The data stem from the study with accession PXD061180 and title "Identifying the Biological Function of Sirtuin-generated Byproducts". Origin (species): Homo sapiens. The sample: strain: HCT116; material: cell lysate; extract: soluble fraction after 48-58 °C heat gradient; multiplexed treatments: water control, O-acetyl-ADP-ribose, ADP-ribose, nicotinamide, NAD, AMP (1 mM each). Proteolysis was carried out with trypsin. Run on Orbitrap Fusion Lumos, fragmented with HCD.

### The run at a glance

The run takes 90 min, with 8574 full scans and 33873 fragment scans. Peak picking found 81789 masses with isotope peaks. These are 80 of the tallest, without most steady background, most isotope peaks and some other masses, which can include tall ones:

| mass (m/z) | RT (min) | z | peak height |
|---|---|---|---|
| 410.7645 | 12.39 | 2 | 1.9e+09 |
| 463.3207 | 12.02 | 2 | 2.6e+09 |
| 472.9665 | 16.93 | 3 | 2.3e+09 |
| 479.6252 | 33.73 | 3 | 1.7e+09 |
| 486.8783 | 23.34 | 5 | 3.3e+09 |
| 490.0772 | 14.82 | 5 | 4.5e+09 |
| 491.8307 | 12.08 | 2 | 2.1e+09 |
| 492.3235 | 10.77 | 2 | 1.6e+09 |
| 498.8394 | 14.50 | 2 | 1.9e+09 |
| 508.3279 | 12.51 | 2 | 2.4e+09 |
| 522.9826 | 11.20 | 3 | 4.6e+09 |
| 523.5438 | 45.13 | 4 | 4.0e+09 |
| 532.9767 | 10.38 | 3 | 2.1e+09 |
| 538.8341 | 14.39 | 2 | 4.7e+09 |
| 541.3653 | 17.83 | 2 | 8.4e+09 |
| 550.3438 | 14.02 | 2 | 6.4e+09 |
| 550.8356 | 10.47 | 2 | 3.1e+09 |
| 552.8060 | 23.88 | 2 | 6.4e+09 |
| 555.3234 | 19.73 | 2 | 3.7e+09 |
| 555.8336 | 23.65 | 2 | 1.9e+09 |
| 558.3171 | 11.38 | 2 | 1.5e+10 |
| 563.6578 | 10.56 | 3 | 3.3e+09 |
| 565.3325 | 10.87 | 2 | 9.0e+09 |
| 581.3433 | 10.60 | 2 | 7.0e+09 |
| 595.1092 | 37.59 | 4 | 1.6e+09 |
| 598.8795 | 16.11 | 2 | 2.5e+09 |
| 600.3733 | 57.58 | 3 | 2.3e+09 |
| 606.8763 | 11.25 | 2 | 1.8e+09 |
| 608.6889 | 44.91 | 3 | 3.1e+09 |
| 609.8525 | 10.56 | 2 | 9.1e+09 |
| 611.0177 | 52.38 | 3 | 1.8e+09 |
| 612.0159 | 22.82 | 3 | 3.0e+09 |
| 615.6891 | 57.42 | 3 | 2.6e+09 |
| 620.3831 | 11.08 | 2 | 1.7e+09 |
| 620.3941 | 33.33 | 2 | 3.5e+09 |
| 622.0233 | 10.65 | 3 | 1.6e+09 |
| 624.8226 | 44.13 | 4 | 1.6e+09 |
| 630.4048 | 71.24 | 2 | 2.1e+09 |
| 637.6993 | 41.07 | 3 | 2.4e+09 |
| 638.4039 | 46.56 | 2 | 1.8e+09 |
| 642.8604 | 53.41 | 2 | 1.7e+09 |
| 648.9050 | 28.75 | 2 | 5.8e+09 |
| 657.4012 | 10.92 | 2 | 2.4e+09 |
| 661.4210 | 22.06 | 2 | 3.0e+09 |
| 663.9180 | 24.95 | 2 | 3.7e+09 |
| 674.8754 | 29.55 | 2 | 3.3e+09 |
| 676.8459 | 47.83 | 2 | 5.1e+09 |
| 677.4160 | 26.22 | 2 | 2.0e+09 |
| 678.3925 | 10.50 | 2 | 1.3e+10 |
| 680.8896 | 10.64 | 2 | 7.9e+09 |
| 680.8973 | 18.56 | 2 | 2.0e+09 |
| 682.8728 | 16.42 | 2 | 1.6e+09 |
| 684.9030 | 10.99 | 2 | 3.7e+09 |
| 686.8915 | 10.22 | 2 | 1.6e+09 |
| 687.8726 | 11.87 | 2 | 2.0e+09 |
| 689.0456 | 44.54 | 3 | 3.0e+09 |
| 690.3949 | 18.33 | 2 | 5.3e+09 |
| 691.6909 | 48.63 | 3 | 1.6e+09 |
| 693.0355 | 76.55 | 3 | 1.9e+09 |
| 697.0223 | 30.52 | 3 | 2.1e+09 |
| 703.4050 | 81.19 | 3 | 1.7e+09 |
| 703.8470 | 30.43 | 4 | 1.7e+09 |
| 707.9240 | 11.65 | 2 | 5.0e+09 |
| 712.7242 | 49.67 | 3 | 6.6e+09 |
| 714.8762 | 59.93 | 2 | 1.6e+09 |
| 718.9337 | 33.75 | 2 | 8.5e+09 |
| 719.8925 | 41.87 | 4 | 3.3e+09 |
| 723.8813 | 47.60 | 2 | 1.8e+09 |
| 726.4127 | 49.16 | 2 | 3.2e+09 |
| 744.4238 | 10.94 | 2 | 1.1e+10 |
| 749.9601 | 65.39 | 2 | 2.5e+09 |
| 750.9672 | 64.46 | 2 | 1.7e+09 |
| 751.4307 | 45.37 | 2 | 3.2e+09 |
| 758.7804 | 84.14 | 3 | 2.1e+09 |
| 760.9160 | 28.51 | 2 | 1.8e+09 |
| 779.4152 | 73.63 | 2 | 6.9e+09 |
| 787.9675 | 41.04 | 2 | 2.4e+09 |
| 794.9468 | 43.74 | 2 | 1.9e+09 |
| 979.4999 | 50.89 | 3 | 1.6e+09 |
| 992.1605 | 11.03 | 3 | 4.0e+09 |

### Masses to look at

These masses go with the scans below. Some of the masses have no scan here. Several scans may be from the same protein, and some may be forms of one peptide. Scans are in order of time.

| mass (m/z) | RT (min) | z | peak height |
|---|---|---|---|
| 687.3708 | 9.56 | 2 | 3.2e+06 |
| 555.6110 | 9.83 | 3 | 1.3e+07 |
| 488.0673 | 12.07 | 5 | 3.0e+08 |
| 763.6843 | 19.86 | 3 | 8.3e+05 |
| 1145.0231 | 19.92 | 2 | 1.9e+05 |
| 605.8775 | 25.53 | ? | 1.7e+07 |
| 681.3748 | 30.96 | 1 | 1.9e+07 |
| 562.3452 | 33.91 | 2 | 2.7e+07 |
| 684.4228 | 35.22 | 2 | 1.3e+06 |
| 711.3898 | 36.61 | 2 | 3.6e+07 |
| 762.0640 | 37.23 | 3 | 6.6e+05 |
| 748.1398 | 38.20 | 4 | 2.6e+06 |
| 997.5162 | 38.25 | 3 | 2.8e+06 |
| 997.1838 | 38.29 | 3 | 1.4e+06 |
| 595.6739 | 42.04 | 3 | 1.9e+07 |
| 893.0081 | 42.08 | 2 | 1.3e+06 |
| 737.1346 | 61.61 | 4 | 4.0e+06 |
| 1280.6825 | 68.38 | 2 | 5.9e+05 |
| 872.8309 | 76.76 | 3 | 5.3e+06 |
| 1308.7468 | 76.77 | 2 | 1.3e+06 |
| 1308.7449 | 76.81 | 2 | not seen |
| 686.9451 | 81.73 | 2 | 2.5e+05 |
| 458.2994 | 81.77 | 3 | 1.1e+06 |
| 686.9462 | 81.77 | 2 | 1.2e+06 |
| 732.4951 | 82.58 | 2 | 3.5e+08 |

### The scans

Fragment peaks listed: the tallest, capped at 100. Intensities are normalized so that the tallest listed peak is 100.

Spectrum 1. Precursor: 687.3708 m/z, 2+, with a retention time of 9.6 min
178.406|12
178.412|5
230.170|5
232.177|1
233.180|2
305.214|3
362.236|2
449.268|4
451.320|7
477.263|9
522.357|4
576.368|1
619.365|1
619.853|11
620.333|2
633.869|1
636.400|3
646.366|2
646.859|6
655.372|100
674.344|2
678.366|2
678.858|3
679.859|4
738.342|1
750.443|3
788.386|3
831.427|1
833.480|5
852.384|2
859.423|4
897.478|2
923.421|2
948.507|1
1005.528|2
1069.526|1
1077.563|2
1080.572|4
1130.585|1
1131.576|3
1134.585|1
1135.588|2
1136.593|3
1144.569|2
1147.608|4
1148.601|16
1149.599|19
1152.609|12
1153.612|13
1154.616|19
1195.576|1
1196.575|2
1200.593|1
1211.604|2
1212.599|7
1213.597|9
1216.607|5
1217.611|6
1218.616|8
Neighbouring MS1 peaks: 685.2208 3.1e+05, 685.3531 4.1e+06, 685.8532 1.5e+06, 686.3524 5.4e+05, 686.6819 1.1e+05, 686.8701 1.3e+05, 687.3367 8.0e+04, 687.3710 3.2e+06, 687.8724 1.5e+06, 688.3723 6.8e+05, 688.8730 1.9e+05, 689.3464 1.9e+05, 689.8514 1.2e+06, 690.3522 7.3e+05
Ions assigned: 451.320: y_1 +K(tmtpro); 522.357: y_2 +A; 636.400: y_3 +N; 750.443: y_4 +N; 897.478: y_5 +M(ox); 362.236: b_1 +(tmtpro)-G; 477.263: b_2 +D; 738.342: b_4 +M(ox)N; 852.384: b_5 +N; 923.421: b_6 +A; 833.480: y_5-CH4SO; 948.507: y_6-CH4SO; 674.344: b_4-CH4SO; 788.386: b_5-CH4SO; 859.423: b_6-CH4SO; 449.268: a_2; 655.372: precursor-CH4SO^2+; 678.366: precursor-H2O^2+; 678.858: precursor-NH3^2+; 305.214: tag ion
Leading candidate: (tmtpro)-GDM(ox)NNAK(tmtpro) (very likely)
Protein: Cleavage stimulation factor subunit 3 (CSTF3, Q12996)

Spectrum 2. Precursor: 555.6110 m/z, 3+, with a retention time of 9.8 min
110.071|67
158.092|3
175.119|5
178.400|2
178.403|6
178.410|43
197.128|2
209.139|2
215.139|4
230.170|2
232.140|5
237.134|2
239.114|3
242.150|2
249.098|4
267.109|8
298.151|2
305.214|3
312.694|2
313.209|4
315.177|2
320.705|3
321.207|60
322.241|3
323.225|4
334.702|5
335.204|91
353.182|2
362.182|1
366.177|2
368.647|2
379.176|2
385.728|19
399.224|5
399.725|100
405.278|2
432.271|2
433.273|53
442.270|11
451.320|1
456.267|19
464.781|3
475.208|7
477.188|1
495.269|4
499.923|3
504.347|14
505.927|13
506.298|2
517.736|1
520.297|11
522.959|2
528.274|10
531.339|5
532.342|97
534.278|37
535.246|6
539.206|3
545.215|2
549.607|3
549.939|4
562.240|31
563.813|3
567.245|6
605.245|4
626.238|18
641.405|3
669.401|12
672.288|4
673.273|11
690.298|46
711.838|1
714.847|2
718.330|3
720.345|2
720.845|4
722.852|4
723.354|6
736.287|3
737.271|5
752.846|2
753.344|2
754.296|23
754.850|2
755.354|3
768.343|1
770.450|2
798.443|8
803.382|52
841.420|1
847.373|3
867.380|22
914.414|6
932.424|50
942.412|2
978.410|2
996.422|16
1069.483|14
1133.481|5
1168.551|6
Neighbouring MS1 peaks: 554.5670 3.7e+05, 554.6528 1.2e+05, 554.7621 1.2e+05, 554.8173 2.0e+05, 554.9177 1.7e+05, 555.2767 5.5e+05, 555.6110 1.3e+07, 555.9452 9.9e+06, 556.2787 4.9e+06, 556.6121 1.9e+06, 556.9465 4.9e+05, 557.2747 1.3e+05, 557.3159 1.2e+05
Ions assigned: 175.119: y_1 +R; 232.140: y_2 +G; 379.176: y_3 +M(ox); 539.206: y_4 +C(cam); 626.238: y_5 +S; 754.296: y_6 +Q; 867.380: y_7 +I; 996.422: y_8 +E; 1133.481: y_9 +H; 567.245: y_9^2+; 433.273: b_1 +(tmtpro)-Q; 532.342: b_2 +V; 669.401: b_3 +H; 335.204: b_3^2+; 798.443: b_4 +E; 399.725: b_4^2+; 456.267: b_5^2+ +I; 520.297: b_6^2+ +Q; 563.813: b_7^2+ +S; 158.092: y_1-NH3; 315.177: y_3-CH4SO; 475.208: y_4-CH4SO; 562.240: y_5-CH4SO; 690.298: y_6-CH4SO; 736.287: y_6-H2O; 737.271: y_6-NH3; 368.647: y_6-H2O^2+; 803.382: y_7-CH4SO; 932.424: y_8-CH4SO; 978.410: y_8-H2O; 1069.483: y_9-CH4SO; 535.246: y_9-CH4SO^2+; 1168.551: y_10-CH4SO; 405.278: a_1; 504.347: a_2; 641.405: a_3; 770.450: a_4; 534.278: precursor-CH4SO^3+; 549.607: precursor-H2O^3+; 549.939: precursor-NH3^3+; 209.139: internal-VH-CO; 237.134: internal-VH; 239.114: internal-HE-CO; 242.150: internal-IQ; 249.098: internal-HE-H2O; 267.109: internal-HE; 366.177: internal-VHE; 110.071: Imm-H; 305.214: tag ion
Leading candidate: (tmtpro)-QVHEIQSC(cam)M(ox)GR (near certain)
Protein: Golgi SNAP receptor complex member 2 (GOSR2, O14653)

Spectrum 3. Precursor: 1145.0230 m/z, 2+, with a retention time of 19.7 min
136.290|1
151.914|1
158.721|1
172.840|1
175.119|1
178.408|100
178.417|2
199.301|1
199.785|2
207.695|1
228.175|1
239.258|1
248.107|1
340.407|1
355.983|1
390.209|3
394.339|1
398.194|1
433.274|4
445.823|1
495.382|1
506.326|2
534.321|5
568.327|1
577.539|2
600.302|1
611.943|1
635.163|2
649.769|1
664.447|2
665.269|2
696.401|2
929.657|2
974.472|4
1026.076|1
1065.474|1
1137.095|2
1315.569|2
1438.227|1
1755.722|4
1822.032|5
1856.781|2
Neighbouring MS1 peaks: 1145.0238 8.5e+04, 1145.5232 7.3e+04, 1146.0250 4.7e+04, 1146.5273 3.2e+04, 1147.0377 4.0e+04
Ions assigned: 175.119: y_1 +R; 390.209: y_3 +SQ; 665.269: y_5 +C(cam)D; 974.472: y_8 +PLV; 1755.722: y_14; 1856.781: y_15 +T; 433.274: b_1 +(tmtpro)-Q; 534.321: b_2 +T; 1065.474: b_6; 1315.569: b_8 +SY; 506.326: a_2
Leading candidate: (tmtpro)-QTPC(cam)NC(cam)SYPLVC(cam)DSQR (very likely)
Protein: tRNA (carboxymethyluridine(34)-5-O)-methyltransferase ALKBH8 (ALKBH8, Q96BT7)

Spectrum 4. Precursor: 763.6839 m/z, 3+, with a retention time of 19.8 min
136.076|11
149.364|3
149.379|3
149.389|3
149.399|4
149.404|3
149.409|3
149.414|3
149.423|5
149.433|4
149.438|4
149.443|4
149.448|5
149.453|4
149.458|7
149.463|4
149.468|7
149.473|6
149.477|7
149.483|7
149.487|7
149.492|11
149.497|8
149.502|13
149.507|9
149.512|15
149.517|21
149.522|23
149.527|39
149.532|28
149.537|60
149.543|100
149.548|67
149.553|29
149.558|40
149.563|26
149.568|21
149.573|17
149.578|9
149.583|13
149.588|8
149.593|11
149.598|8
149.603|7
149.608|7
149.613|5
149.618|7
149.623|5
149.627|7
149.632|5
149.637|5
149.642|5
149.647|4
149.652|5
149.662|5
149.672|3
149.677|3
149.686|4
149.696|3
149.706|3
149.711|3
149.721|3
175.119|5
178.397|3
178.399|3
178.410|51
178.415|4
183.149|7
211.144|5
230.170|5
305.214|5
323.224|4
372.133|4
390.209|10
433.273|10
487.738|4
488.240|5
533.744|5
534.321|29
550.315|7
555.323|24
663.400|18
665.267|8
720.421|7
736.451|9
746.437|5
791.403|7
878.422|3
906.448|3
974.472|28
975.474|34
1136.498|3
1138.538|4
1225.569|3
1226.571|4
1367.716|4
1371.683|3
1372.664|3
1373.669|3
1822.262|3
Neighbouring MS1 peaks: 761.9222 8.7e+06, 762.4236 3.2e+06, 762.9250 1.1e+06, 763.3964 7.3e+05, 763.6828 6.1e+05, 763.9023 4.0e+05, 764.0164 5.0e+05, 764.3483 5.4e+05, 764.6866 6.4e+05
Same neutral mass as scan 3, in a different charge state and at about the same time. The peaks in common include that scan's b_1, b_2, y_1, y_3, y_5 and y_8.
Ions assigned: 175.119: y_1 +R; 390.209: y_3 +SQ; 665.267: y_5 +C(cam)D; 974.472: y_8 +PLV; 487.738: y_8^2+; 433.273: b_1 +(tmtpro)-Q; 534.321: b_2 +T; 791.403: b_4 +PC(cam); 136.076: Imm-Y; 305.214: tag ion; 975.474: y_8 M+1
Leading candidate: (tmtpro)-QTPC(cam)NC(cam)SYPLVC(cam)DSQR (very likely)
Protein: tRNA (carboxymethyluridine(34)-5-O)-methyltransferase ALKBH8 (ALKBH8, Q96BT7)

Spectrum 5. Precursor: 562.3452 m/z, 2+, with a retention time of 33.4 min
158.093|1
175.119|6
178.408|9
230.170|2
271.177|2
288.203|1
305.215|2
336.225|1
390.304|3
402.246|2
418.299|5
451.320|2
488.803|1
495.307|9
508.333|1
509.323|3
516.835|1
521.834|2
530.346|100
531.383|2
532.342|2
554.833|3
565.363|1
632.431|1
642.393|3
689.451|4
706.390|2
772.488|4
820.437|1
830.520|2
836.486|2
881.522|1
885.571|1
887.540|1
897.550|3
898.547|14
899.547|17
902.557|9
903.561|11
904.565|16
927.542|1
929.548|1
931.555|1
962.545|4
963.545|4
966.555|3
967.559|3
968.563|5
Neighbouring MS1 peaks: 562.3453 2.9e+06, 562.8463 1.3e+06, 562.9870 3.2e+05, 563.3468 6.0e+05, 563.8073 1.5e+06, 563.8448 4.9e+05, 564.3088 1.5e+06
Ions assigned: 175.119: y_1 +R; 288.203: y_2 +L; 706.390: y_6; 418.299: b_1 +(tmtpro)-I; 531.383: b_2 +L; 632.431: b_3 +T; 689.451: b_4 +G; 836.486: b_5 +M(ox); 158.093: y_1-NH3; 271.177: y_2-NH3; 642.393: y_6-CH4SO; 772.488: b_5-CH4SO; 885.571: b_6-CH4SO; 931.555: b_6-H2O; 390.304: a_1; 530.346: precursor-CH4SO^2+; 305.215: tag ion
Leading candidate: (tmtpro)-ILTGM(ox)LR (very likely)
Protein: Vesicle transport through interaction with t-SNAREs homolog 1A (VTI1A, Q96AJ9)

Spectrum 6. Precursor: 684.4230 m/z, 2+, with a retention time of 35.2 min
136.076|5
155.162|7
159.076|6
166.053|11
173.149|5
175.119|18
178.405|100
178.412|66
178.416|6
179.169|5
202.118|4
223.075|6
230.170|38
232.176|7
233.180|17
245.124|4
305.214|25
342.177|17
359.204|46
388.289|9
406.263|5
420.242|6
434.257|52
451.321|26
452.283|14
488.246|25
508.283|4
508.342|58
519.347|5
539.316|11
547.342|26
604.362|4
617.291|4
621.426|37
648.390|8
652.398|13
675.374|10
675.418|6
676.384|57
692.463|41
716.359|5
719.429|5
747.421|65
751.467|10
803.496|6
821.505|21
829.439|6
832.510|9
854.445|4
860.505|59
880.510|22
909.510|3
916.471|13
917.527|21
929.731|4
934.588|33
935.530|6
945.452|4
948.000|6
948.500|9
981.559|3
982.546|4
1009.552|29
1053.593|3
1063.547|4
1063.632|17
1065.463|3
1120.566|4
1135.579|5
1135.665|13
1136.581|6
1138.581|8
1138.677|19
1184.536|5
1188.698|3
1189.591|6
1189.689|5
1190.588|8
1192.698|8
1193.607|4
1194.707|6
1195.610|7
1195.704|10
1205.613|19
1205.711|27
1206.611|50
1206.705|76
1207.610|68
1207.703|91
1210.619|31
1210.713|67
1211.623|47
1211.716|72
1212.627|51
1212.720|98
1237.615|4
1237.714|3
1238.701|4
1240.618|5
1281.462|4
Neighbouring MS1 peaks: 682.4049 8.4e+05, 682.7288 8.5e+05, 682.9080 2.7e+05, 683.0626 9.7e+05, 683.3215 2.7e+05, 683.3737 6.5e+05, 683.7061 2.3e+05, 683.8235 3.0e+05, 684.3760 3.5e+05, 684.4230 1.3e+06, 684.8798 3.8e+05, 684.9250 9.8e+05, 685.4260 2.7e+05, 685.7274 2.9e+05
Ions assigned: 451.321: y_1 +K(tmtpro); 508.342: y_2 +G; 621.426: y_3 +L; 692.463: y_4 +A; 821.505: y_5 +E; 934.588: y_6 +L; 434.257: b_1 +(tmtpro)-E; 547.342: b_2 +L; 676.384: b_3 +E; 747.421: b_4 +A; 860.505: b_5 +L; 917.527: b_6 +G; 803.496: y_5-H2O; 406.263: a_1; 519.347: a_2; 648.390: a_3; 719.429: a_4; 832.510: a_5; 675.418: precursor-H2O^2+; 305.214: tag ion
Leading candidate: (tmtpro)-ELEALGK(tmtpro) (near certain)
Protein: THO complex subunit 7 (THOC7, Q6I9Y2)

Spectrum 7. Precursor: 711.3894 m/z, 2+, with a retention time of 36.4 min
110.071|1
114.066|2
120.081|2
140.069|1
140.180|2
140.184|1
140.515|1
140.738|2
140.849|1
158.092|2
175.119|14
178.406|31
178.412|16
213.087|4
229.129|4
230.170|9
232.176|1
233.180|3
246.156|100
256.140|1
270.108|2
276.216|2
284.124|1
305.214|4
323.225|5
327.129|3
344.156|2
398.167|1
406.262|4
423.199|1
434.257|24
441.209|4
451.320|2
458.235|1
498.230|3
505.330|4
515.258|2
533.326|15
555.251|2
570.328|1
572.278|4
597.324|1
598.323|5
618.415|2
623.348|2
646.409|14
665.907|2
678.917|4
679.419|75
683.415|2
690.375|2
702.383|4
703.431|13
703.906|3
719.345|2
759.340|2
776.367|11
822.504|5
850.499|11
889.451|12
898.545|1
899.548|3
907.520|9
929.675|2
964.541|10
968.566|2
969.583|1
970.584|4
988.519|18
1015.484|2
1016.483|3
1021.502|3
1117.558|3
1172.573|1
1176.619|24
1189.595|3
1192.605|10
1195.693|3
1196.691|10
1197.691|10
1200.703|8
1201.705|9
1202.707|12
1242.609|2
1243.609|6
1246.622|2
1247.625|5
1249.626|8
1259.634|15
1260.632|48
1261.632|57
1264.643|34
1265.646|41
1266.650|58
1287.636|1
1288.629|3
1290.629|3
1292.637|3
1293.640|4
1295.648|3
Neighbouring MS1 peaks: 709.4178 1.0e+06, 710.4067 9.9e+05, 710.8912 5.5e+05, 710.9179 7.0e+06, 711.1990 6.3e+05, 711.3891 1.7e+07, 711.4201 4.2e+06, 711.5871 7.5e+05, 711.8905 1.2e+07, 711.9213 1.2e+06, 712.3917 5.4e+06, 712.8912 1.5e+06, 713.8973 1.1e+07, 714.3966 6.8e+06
Ions assigned: 175.119: y_1 +R; 246.156: y_2 +A; 458.235: y_4 +PD; 515.258: y_5 +G; 572.278: y_6 +G; 719.345: y_7 +F; 776.367: y_8 +G; 889.451: y_9 +L; 988.519: y_10 +V; 434.257: b_1 +(tmtpro)-E; 533.326: b_2 +V; 646.409: b_3 +L; 703.431: b_4 +G; 850.499: b_5 +F; 907.520: b_6 +G; 964.541: b_7 +G; 1176.619: b_9 +PD; 158.092: y_1-NH3; 229.129: y_2-NH3; 344.156: y_3-NH3; 441.209: y_4-NH3; 498.230: y_5-NH3; 555.251: y_6-NH3; 759.340: y_8-NH3; 406.262: a_1; 505.330: a_2; 618.415: a_3; 822.504: a_5; 702.383: precursor-H2O^2+; 270.108: internal-GPD; 284.124: internal-PDA; 327.129: internal-GGPD; 120.081: Imm-F; 305.214: tag ion
Leading candidate: (tmtpro)-EVLGFGGPDAR (near certain)
Protein: 1-phosphatidylinositol 4,5-bisphosphate phosphodiesterase beta-3 (PLCB3, Q01970)

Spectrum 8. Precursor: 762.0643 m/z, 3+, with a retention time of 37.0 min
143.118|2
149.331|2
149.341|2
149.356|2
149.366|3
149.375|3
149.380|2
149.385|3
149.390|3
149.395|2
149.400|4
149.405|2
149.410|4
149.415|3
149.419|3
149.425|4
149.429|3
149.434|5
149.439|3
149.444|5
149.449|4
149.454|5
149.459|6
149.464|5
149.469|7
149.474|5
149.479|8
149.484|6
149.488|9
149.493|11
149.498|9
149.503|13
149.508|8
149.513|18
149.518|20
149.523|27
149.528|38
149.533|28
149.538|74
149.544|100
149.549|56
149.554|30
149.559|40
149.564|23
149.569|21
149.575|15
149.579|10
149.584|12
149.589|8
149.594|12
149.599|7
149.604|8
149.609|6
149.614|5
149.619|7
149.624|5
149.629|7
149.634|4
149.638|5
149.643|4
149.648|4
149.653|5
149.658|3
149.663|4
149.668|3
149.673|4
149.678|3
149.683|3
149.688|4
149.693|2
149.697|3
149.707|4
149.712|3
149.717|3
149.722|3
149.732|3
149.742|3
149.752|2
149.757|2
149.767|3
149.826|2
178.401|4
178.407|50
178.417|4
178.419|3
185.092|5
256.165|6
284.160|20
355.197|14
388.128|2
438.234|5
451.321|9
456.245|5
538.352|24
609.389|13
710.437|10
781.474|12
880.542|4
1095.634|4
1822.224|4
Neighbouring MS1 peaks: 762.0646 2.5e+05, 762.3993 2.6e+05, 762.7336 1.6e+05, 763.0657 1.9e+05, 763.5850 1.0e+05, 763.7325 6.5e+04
Ions assigned: 451.321: y_1 +K(tmtpro); 538.352: y_2 +S; 609.389: y_3 +A; 710.437: y_4 +T; 781.474: y_5 +A; 880.542: y_6 +V; 1095.634: y_9 +GSA; 185.092: b_2 +(ac)-AA; 284.160: b_3 +V; 355.197: b_4 +A; 456.245: b_5 +T; 438.234: b_5-H2O; 256.165: a_3
Leading candidate: (ac)-AAVATC(cam)GSVAASTGSAVATASK(tmtpro) (very likely)
Protein: Elongator complex protein 4 (ELP4, Q96EB1)

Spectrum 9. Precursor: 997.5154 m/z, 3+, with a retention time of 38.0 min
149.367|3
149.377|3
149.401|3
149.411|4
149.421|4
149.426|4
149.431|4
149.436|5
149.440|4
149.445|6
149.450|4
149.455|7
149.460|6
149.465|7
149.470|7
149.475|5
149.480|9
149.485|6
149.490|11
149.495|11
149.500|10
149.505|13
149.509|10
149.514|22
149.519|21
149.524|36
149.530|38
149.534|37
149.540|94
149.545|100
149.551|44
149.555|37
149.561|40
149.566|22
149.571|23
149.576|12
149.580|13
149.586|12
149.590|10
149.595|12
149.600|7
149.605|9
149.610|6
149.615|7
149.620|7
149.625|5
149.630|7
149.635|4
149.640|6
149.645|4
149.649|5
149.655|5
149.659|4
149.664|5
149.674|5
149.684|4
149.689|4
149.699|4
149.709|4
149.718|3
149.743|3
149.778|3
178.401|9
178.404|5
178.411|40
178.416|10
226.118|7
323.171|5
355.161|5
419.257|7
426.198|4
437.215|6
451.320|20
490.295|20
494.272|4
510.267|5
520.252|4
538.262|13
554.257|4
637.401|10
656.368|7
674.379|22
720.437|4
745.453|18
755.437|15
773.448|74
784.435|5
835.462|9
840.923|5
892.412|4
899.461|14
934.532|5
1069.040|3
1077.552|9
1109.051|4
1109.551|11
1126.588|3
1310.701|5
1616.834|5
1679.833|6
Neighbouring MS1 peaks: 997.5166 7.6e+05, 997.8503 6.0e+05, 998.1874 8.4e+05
Ions assigned: 451.320: y_1 +K(tmtpro); 637.401: y_2 +W; 784.435: y_3 +M(ox); 899.461: y_4 +D; 1126.588: y_6 +QV; 1679.833: y_11; 1109.051: y_16^2+; 419.257: b_1 +(tmtpro)-N; 490.295: b_2 +A; 674.379: b_4 +PS; 773.448: b_5 +V; 1310.701: b_10; 720.437: y_3-CH4SO; 835.462: y_4-CH4SO; 934.532: y_5-CH4SO; 656.368: b_4-H2O; 755.437: b_5-H2O; 745.453: a_5; 1109.551: y_16^2+ M+1
Leading candidate: (tmtpro)-NAPSVPPQNTPQEAQQVDM(ox)WK(tmtpro) picked at isotope +1 (near certain)
Protein: Cleavage stimulation factor subunit 3 (CSTF3, Q12996)

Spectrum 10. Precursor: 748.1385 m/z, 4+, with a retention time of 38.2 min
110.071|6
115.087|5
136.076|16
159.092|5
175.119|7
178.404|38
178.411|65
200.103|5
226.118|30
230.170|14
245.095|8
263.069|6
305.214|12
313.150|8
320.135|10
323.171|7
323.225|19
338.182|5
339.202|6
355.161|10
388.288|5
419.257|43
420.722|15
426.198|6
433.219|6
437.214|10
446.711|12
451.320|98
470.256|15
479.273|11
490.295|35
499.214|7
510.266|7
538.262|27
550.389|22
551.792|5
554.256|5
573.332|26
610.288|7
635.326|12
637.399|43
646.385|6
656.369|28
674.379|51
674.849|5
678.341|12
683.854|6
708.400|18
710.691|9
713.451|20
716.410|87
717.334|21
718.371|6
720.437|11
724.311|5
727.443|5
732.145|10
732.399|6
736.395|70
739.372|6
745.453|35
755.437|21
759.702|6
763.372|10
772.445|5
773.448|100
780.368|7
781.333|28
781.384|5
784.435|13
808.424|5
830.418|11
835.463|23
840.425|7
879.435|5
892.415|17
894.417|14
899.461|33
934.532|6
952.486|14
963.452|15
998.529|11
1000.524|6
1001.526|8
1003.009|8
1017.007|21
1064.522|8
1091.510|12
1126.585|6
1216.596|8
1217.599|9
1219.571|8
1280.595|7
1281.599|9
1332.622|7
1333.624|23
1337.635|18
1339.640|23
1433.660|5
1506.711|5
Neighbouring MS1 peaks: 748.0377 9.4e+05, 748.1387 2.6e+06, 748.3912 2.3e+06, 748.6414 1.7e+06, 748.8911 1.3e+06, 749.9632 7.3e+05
Ions assigned: 451.320: y_1 +K(tmtpro); 637.399: y_2 +W; 784.435: y_3 +M(ox); 899.461: y_4 +D; 998.529: y_5 +V; 1126.585: y_6 +Q; 840.425: y_11^2+; 419.257: b_1 +(tmtpro)-N; 490.295: b_2 +A; 674.379: b_4 +PS; 773.448: b_5 +V; 720.437: y_3-CH4SO; 835.463: y_4-CH4SO; 934.532: y_5-CH4SO; 808.424: y_11-CH4SO^2+; 656.369: b_4-H2O; 755.437: b_5-H2O; 646.385: a_4; 745.453: a_5; 313.150: internal-NTP; 323.171: internal-PPQ; 355.161: internal-PQE; 426.198: internal-PQEA; 437.214: internal-PPQN; 538.262: internal-PPQNT; 554.256: internal-PQEAQ; 159.092: Imm-W; 305.214: tag ion
Leading candidate: (tmtpro)-NAPSVPPQNTPQEAQQVDM(ox)WK(tmtpro) (near certain)
Protein: Cleavage stimulation factor subunit 3 (CSTF3, Q12996)

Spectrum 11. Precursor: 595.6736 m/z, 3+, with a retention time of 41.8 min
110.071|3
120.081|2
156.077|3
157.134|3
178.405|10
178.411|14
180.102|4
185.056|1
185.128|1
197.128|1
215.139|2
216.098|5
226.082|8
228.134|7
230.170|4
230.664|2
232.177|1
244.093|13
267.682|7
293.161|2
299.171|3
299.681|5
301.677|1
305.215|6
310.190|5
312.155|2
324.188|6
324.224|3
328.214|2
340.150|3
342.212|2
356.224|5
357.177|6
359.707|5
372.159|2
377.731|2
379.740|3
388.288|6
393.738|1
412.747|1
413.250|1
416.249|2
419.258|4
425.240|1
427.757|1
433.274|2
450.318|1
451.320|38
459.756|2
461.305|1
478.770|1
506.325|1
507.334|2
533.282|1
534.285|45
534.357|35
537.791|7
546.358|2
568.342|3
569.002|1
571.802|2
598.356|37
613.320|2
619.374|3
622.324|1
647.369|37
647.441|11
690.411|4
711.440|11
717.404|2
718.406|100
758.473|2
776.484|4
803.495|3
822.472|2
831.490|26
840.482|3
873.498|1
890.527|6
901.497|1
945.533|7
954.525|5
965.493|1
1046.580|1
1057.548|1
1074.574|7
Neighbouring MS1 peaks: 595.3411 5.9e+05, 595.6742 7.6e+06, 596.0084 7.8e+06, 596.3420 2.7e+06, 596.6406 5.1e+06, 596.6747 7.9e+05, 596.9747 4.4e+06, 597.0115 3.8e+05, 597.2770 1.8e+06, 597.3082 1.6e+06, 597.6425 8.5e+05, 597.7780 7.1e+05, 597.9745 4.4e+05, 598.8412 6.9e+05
Ions assigned: 451.320: y_1 +K(tmtpro); 598.356: y_2 +M(ox); 299.681: y_2^2+; 711.440: y_3 +L; 356.224: y_3^2+; 840.482: y_4 +E; 954.525: y_5 +N; 419.258: b_1 +(tmtpro)-N; 534.285: b_2 +D; 647.369: b_3 +I; 718.406: b_4 +A; 831.490: b_5 +I; 945.533: b_6 +N; 1074.574: b_7 +E; 534.357: y_2-CH4SO; 267.682: y_2-CH4SO^2+; 647.441: y_3-CH4SO; 324.224: y_3-CH4SO^2+; 776.484: y_4-CH4SO; 822.472: y_4-H2O; 890.527: y_5-CH4SO; 1057.548: b_7-NH3; 619.374: a_3; 690.411: a_4; 803.495: a_5; 1046.580: a_7; 157.134: internal-IA-CO; 185.128: internal-IA; 216.098: internal-NE-CO; 226.082: internal-NE-H2O; 228.134: internal-IN; 244.093: internal-NE; 299.171: internal-AIN; 357.177: internal-INE; 305.215: tag ion
Leading candidate: (tmtpro)-NDIAINELM(ox)K(tmtpro) (near certain)
Protein: 26S proteasome non-ATPase regulatory subunit 7 (PSMD7, P51665)

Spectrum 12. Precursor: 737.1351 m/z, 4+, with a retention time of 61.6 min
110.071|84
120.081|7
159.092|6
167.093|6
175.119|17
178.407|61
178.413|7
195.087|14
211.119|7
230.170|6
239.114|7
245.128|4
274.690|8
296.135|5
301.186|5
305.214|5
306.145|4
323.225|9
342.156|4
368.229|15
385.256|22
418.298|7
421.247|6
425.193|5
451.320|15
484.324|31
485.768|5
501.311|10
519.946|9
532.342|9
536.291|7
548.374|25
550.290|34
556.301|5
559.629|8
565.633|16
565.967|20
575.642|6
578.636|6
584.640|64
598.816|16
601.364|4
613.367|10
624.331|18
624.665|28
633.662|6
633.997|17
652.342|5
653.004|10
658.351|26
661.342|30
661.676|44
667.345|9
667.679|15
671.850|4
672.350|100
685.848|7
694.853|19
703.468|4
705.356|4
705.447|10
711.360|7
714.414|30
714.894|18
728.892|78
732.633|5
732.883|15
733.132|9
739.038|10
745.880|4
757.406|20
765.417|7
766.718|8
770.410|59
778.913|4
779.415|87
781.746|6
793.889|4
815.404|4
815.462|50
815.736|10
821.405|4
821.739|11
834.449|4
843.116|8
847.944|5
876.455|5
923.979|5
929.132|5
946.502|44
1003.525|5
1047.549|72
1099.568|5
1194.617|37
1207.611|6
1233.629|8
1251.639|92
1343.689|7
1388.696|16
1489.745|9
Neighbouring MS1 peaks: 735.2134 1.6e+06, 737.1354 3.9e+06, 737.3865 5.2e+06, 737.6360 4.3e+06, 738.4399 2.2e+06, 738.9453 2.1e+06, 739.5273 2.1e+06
Ions assigned: 175.119: y_1 +R; 385.256: y_3 +PL; 484.324: y_4 +V; 613.367: y_5 +E; 714.414: y_6 +T; 815.462: y_7 +T; 946.502: y_8 +M; 1047.549: y_9 +T; 1194.617: y_10 +F; 1251.639: y_11 +G; 1388.696: y_12 +H; 694.853: y_12^2+; 1489.745: y_13 +T; 923.979: y_16^2+ +PFI; 421.247: b_5^2+; 485.768: b_6^2+ +E; 1099.568: b_7 +E; 550.290: b_7^2+; 598.816: b_8^2+ +P; 1343.689: b_9 +F; 672.350: b_9^2+; 728.892: b_10^2+ +I; 779.415: b_11^2+ +T; 847.944: b_12^2+ +H; 565.633: b_12^3+; 876.455: b_13^2+ +G; 584.640: b_13^3+; 633.662: b_14^3+ +F; 667.345: b_15^3+ +T; 821.405: b_19^3+; 368.229: y_3-NH3; 1233.629: y_11-H2O; 685.848: y_12-H2O^2+; 501.311: b_2-NH3; 770.410: b_11-H2O^2+; 732.633: precursor-H2O^4+; 732.883: precursor-NH3^4+; 167.093: internal-HG-CO; 195.087: internal-HG; 211.119: internal-TH-CO; 239.114: internal-TH; 245.128: internal-PF; 296.135: internal-THG; 306.145: internal-GFT; 342.156: internal-HGF; 110.071: Imm-H; 120.081: Imm-F; 305.214: tag ion; 565.967: b_12^3+ M+1; 667.679: b_15^3+ M+1; 733.132: precursor-NH3^4+ M+1; 821.739: b_19^3+ M+1
Leading candidate: (tmtpro)-GRPPEEEPFITHGFTMTTEVPLR (near certain)
Protein: 1-phosphatidylinositol 4,5-bisphosphate phosphodiesterase beta-3 (PLCB3, Q01970)

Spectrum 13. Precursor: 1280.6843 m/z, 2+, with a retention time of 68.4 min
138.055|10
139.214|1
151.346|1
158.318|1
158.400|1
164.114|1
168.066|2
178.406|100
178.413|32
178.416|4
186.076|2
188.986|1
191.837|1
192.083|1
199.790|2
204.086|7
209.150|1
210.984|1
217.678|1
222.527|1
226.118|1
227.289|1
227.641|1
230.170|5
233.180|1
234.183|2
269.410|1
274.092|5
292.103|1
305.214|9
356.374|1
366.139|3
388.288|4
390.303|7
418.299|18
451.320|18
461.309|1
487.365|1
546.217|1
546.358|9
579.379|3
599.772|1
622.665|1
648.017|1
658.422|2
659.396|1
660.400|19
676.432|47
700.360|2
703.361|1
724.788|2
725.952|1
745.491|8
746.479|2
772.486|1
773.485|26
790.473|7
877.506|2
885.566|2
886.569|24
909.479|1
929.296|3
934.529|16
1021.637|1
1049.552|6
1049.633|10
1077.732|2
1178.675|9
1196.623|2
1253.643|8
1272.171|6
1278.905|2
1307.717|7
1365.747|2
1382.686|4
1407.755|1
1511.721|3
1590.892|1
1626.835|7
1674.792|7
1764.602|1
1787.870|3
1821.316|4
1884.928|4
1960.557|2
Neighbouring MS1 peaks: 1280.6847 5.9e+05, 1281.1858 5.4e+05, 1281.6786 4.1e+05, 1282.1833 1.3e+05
Ions assigned: 451.320: y_1 +K(tmtpro); 579.379: y_2 +Q; 676.432: y_3 +P; 790.473: y_4 +N; 877.506: y_5 +S; 934.529: y_6 +G; 1049.552: y_7 +D; 1196.623: y_8 +F; 1253.643: y_9 +G; 1382.686: y_10 +E; 1511.721: y_11 +E; 1674.792: y_12 +Y; 1787.870: y_13 +I; 418.299: b_1 +(tmtpro)-I; 546.358: b_2 +Q; 660.400: b_3 +N; 773.485: b_4 +I; 886.569: b_5 +I; 1049.633: b_6 +Y; 1178.675: b_7 +E; 1307.717: b_8 +E; 1626.835: b_11 +GFD; 1884.928: b_14 +GSN; 658.422: y_3-H2O; 390.303: a_1; 745.491: a_4; 1021.637: a_6; 1272.171: precursor-NH3^2+; 226.118: internal-PQ; 305.214: tag ion
Leading candidate: (tmtpro)-IQNIIYEEGFDGSNPQK(tmtpro) (near certain)
Protein: Elongator complex protein 4 (ELP4, Q96EB1)

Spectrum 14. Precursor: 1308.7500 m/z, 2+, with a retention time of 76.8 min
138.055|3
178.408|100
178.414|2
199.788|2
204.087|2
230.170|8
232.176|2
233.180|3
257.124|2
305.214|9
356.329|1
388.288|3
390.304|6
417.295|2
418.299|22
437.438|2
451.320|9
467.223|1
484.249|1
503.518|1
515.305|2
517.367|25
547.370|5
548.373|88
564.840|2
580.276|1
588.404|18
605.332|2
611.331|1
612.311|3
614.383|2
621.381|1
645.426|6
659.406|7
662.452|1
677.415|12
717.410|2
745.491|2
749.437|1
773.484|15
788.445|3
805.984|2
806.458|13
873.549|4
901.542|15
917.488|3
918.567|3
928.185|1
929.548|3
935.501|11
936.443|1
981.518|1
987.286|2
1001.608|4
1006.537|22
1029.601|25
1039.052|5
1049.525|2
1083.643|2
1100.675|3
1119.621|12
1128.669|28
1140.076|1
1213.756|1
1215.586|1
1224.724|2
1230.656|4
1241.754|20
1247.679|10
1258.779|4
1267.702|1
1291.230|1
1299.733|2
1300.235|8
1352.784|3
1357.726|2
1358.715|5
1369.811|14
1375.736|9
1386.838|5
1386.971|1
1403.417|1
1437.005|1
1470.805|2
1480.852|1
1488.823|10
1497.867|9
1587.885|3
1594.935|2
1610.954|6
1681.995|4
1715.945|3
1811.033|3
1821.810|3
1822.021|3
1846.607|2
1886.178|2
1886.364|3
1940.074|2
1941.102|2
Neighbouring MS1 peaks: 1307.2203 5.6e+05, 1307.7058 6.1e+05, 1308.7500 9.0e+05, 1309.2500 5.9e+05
Ions assigned: 451.320: y_1 +K(tmtpro); 548.373: y_2 +P; 677.415: y_3 +E; 806.458: y_4 +E; 935.501: y_5 +E; 1006.537: y_6 +A; 1119.621: y_7 +L; 1247.679: y_8 +Q; 1375.736: y_9 +Q; 1488.823: y_10 +L; 1587.885: y_11 +V; 1715.945: y_12 +Q; 418.299: b_1 +(tmtpro)-L; 517.367: b_2 +V; 588.404: b_3 +A; 645.426: b_4 +G; 773.484: b_5 +Q; 901.542: b_6 +Q; 1029.601: b_7 +Q; 1128.669: b_8 +V; 1241.754: b_9 +L; 1369.811: b_10 +Q; 1497.867: b_11 +Q; 1610.954: b_12 +L; 1681.995: b_13 +A; 1811.033: b_14 +E; 1940.074: b_15 +E; 659.406: y_3-H2O; 788.445: y_4-H2O; 917.488: y_5-H2O; 1230.656: y_8-NH3; 1357.726: y_9-H2O; 1358.715: y_9-NH3; 1470.805: y_10-H2O; 1224.724: b_9-NH3; 1352.784: b_10-NH3; 1480.852: b_11-NH3; 390.304: a_1; 745.491: a_5; 873.549: a_6; 1001.608: a_7; 1100.675: a_8; 1213.756: a_9; 1299.733: precursor-H2O^2+; 1300.235: precursor-NH3^2+; 257.124: internal-QQ; 484.249: internal-QQQV; 305.214: tag ion
Leading candidate: (tmtpro)-LVAGQQQVLQQLAEEEPK(tmtpro) (near certain)
Protein: 1-phosphatidylinositol 4,5-bisphosphate phosphodiesterase beta-3 (PLCB3, Q01970)

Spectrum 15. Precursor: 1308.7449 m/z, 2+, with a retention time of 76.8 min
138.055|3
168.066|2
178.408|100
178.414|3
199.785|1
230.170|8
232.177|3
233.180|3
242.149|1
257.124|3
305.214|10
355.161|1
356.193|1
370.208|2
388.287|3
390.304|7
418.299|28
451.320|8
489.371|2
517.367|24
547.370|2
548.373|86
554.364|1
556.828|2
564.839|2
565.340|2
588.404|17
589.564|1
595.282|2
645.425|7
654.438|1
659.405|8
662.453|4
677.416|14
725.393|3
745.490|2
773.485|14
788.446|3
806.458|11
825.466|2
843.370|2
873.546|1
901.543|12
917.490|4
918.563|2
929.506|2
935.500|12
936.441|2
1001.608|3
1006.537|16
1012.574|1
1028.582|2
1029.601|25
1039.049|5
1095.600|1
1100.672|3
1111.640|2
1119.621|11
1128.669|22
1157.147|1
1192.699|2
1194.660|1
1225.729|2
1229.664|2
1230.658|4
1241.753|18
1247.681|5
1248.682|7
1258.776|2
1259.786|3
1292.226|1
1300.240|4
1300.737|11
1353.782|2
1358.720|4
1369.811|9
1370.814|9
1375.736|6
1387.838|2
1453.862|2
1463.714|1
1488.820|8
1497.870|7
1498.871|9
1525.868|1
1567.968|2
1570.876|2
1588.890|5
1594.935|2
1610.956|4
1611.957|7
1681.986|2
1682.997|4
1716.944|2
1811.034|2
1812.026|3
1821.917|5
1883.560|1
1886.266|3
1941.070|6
Same precursor as scan 14 and at about the same time. The peaks in common include that scan's y_3, y_4, y_5, y_6, y_7, y_8, y_9 and y_10.
Ions assigned: 451.320: y_1 +K(tmtpro); 548.373: y_2 +P; 677.416: y_3 +E; 806.458: y_4 +E; 935.500: y_5 +E; 1006.537: y_6 +A; 1119.621: y_7 +L; 1247.681: y_8 +Q; 1375.736: y_9 +Q; 1488.820: y_10 +L; 418.299: b_1 +(tmtpro)-L; 517.367: b_2 +V; 588.404: b_3 +A; 645.425: b_4 +G; 773.485: b_5 +Q; 901.543: b_6 +Q; 1029.601: b_7 +Q; 1128.669: b_8 +V; 1241.753: b_9 +L; 1369.811: b_10 +Q; 1497.870: b_11 +Q; 1610.956: b_12 +L; 1681.986: b_13 +A; 1811.034: b_14 +E; 659.405: y_3-H2O; 788.446: y_4-H2O; 917.490: y_5-H2O; 1229.664: y_8-H2O; 1230.658: y_8-NH3; 1358.720: y_9-NH3; 1570.876: y_11-NH3; 1012.574: b_7-NH3; 1111.640: b_8-NH3; 390.304: a_1; 489.371: a_2; 745.490: a_5; 873.546: a_6; 1001.608: a_7; 1100.672: a_8; 1300.240: precursor-NH3^2+; 242.149: internal-LQ; 257.124: internal-QQ; 356.193: internal-QQV; 370.208: internal-LQQ; 305.214: tag ion; 1248.682: y_8 M+1; 1300.737: precursor-NH3^2+ M+1; 1370.814: b_10 M+1; 1498.871: b_11 M+1; 1611.957: b_12 M+1; 1812.026: b_14 M+1
Leading candidate: (tmtpro)-LVAGQQQVLQQLAEEEPK(tmtpro) (near certain)
Protein: 1-phosphatidylinositol 4,5-bisphosphate phosphodiesterase beta-3 (PLCB3, Q01970)

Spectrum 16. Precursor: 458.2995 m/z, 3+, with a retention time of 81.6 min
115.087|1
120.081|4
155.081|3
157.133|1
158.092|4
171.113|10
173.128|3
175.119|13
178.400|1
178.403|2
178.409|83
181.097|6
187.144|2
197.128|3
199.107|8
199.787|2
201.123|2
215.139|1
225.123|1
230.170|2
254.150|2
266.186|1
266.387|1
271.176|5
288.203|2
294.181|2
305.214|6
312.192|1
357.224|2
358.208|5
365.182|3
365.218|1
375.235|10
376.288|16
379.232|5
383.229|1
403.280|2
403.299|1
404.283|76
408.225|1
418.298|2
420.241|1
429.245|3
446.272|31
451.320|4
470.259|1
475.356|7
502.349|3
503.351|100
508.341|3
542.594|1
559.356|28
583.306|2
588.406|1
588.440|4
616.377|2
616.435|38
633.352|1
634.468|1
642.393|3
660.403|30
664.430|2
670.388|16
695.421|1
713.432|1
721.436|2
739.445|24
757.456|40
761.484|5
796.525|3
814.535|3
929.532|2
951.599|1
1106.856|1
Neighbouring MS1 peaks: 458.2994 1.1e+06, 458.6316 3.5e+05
Ions assigned: 175.119: y_1 +R; 288.203: y_2 +L; 375.235: y_3 +S; 446.272: y_4 +A; 559.356: y_5 +L; 660.403: y_6 +T; 757.456: y_7 +P; 379.232: y_7^2+; 404.283: b_1 +(tmtpro)-V; 503.351: b_2 +V; 616.435: b_3 +L; 814.535: b_5 +PT; 158.092: y_1-NH3; 271.176: y_2-NH3; 357.224: y_3-H2O; 358.208: y_3-NH3; 429.245: y_4-NH3; 642.393: y_6-H2O; 739.445: y_7-H2O; 951.599: y_9-H2O; 796.525: b_5-H2O; 376.288: a_1; 475.356: a_2; 588.440: a_3; 171.113: internal-PT-CO; 173.128: internal-SL-CO; 181.097: internal-PT-H2O; 187.144: internal-TL-CO; 197.128: internal-TL-H2O; 199.107: internal-PT; 201.123: internal-SL; 215.139: internal-TL; 294.181: internal-LPT-H2O; 312.192: internal-LPT; 383.229: internal-PTLA; 470.259: internal-PTLAS; 305.214: tag ion
Leading candidate: (tmtpro)-VVLPTLASLR (near certain)
Protein: 1-phosphatidylinositol 4,5-bisphosphate phosphodiesterase beta-3 (PLCB3, Q01970)

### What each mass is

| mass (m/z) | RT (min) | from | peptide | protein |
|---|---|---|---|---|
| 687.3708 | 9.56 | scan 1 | (tmtpro)-GDM(ox)NNAK(tmtpro) | CSTF3 |
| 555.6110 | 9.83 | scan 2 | (tmtpro)-QVHEIQSC(cam)M(ox)GR | GOSR2 |
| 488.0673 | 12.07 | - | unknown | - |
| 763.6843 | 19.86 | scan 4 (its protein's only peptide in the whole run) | (tmtpro)-QTPC(cam)NC(cam)SYPLVC(cam)DSQR | ALKBH8 (rests on one peptide) |
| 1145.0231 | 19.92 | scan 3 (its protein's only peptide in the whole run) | (tmtpro)-QTPC(cam)NC(cam)SYPLVC(cam)DSQR | ALKBH8 (rests on one peptide) |
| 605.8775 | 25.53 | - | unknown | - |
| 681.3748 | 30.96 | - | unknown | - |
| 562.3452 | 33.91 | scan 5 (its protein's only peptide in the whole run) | (tmtpro)-ILTGM(ox)LR | VTI1A (rests on one peptide) |
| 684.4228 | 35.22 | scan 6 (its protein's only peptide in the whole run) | (tmtpro)-ELEALGK(tmtpro) | THOC7 (rests on one peptide) |
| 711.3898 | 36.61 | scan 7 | (tmtpro)-EVLGFGGPDAR | PLCB3 |
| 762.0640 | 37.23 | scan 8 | (ac)-AAVATC(cam)GSVAASTGSAVATASK(tmtpro) | ELP4 |
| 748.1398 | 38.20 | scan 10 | (tmtpro)-NAPSVPPQNTPQEAQQVDM(ox)WK(tmtpro) | CSTF3 |
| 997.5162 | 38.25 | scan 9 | (tmtpro)-NAPSVPPQNTPQEAQQVDM(ox)WK(tmtpro) picked at isotope +1 | CSTF3 |
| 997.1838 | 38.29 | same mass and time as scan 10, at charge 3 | (tmtpro)-NAPSVPPQNTPQEAQQVDM(ox)WK(tmtpro) | CSTF3 |
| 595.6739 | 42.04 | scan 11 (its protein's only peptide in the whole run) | (tmtpro)-NDIAINELM(ox)K(tmtpro) | PSMD7 (rests on one peptide) |
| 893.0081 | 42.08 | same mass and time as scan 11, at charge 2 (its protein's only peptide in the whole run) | (tmtpro)-NDIAINELM(ox)K(tmtpro) | PSMD7 (rests on one peptide) |
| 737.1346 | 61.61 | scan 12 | (tmtpro)-GRPPEEEPFITHGFTMTTEVPLR | PLCB3 |
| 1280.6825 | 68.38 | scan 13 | (tmtpro)-IQNIIYEEGFDGSNPQK(tmtpro) | ELP4 |
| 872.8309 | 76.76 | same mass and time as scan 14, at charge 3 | (tmtpro)-LVAGQQQVLQQLAEEEPK(tmtpro) | PLCB3 |
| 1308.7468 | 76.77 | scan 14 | (tmtpro)-LVAGQQQVLQQLAEEEPK(tmtpro) | PLCB3 |
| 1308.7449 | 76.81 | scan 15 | (tmtpro)-LVAGQQQVLQQLAEEEPK(tmtpro) | PLCB3 |
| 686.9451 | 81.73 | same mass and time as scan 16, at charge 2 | (tmtpro)-VVLPTLASLR | PLCB3 |
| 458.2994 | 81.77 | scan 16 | (tmtpro)-VVLPTLASLR | PLCB3 |
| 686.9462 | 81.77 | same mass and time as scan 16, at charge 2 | (tmtpro)-VVLPTLASLR | PLCB3 |
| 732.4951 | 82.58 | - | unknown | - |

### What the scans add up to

- Scans 1, 9 and 10: 2 peptides of Cleavage stimulation factor subunit 3 (CSTF3, Q12996). These scans cover residues 233-253 and 312-318 of its 717 residues.
- Scans 7, 12, 14, 15 and 16: 4 peptides of 1-phosphatidylinositol 4,5-bisphosphate phosphodiesterase beta-3 (PLCB3, Q01970). These scans cover residues 88-98, 368-390, 786-795 and 1150-1167 of its 1234 residues.
- Scans 8 and 13: 2 peptides of Elongator complex protein 4 (ELP4, Q96EB1). These scans cover residues 2-23 and 231-247 of its 424 residues.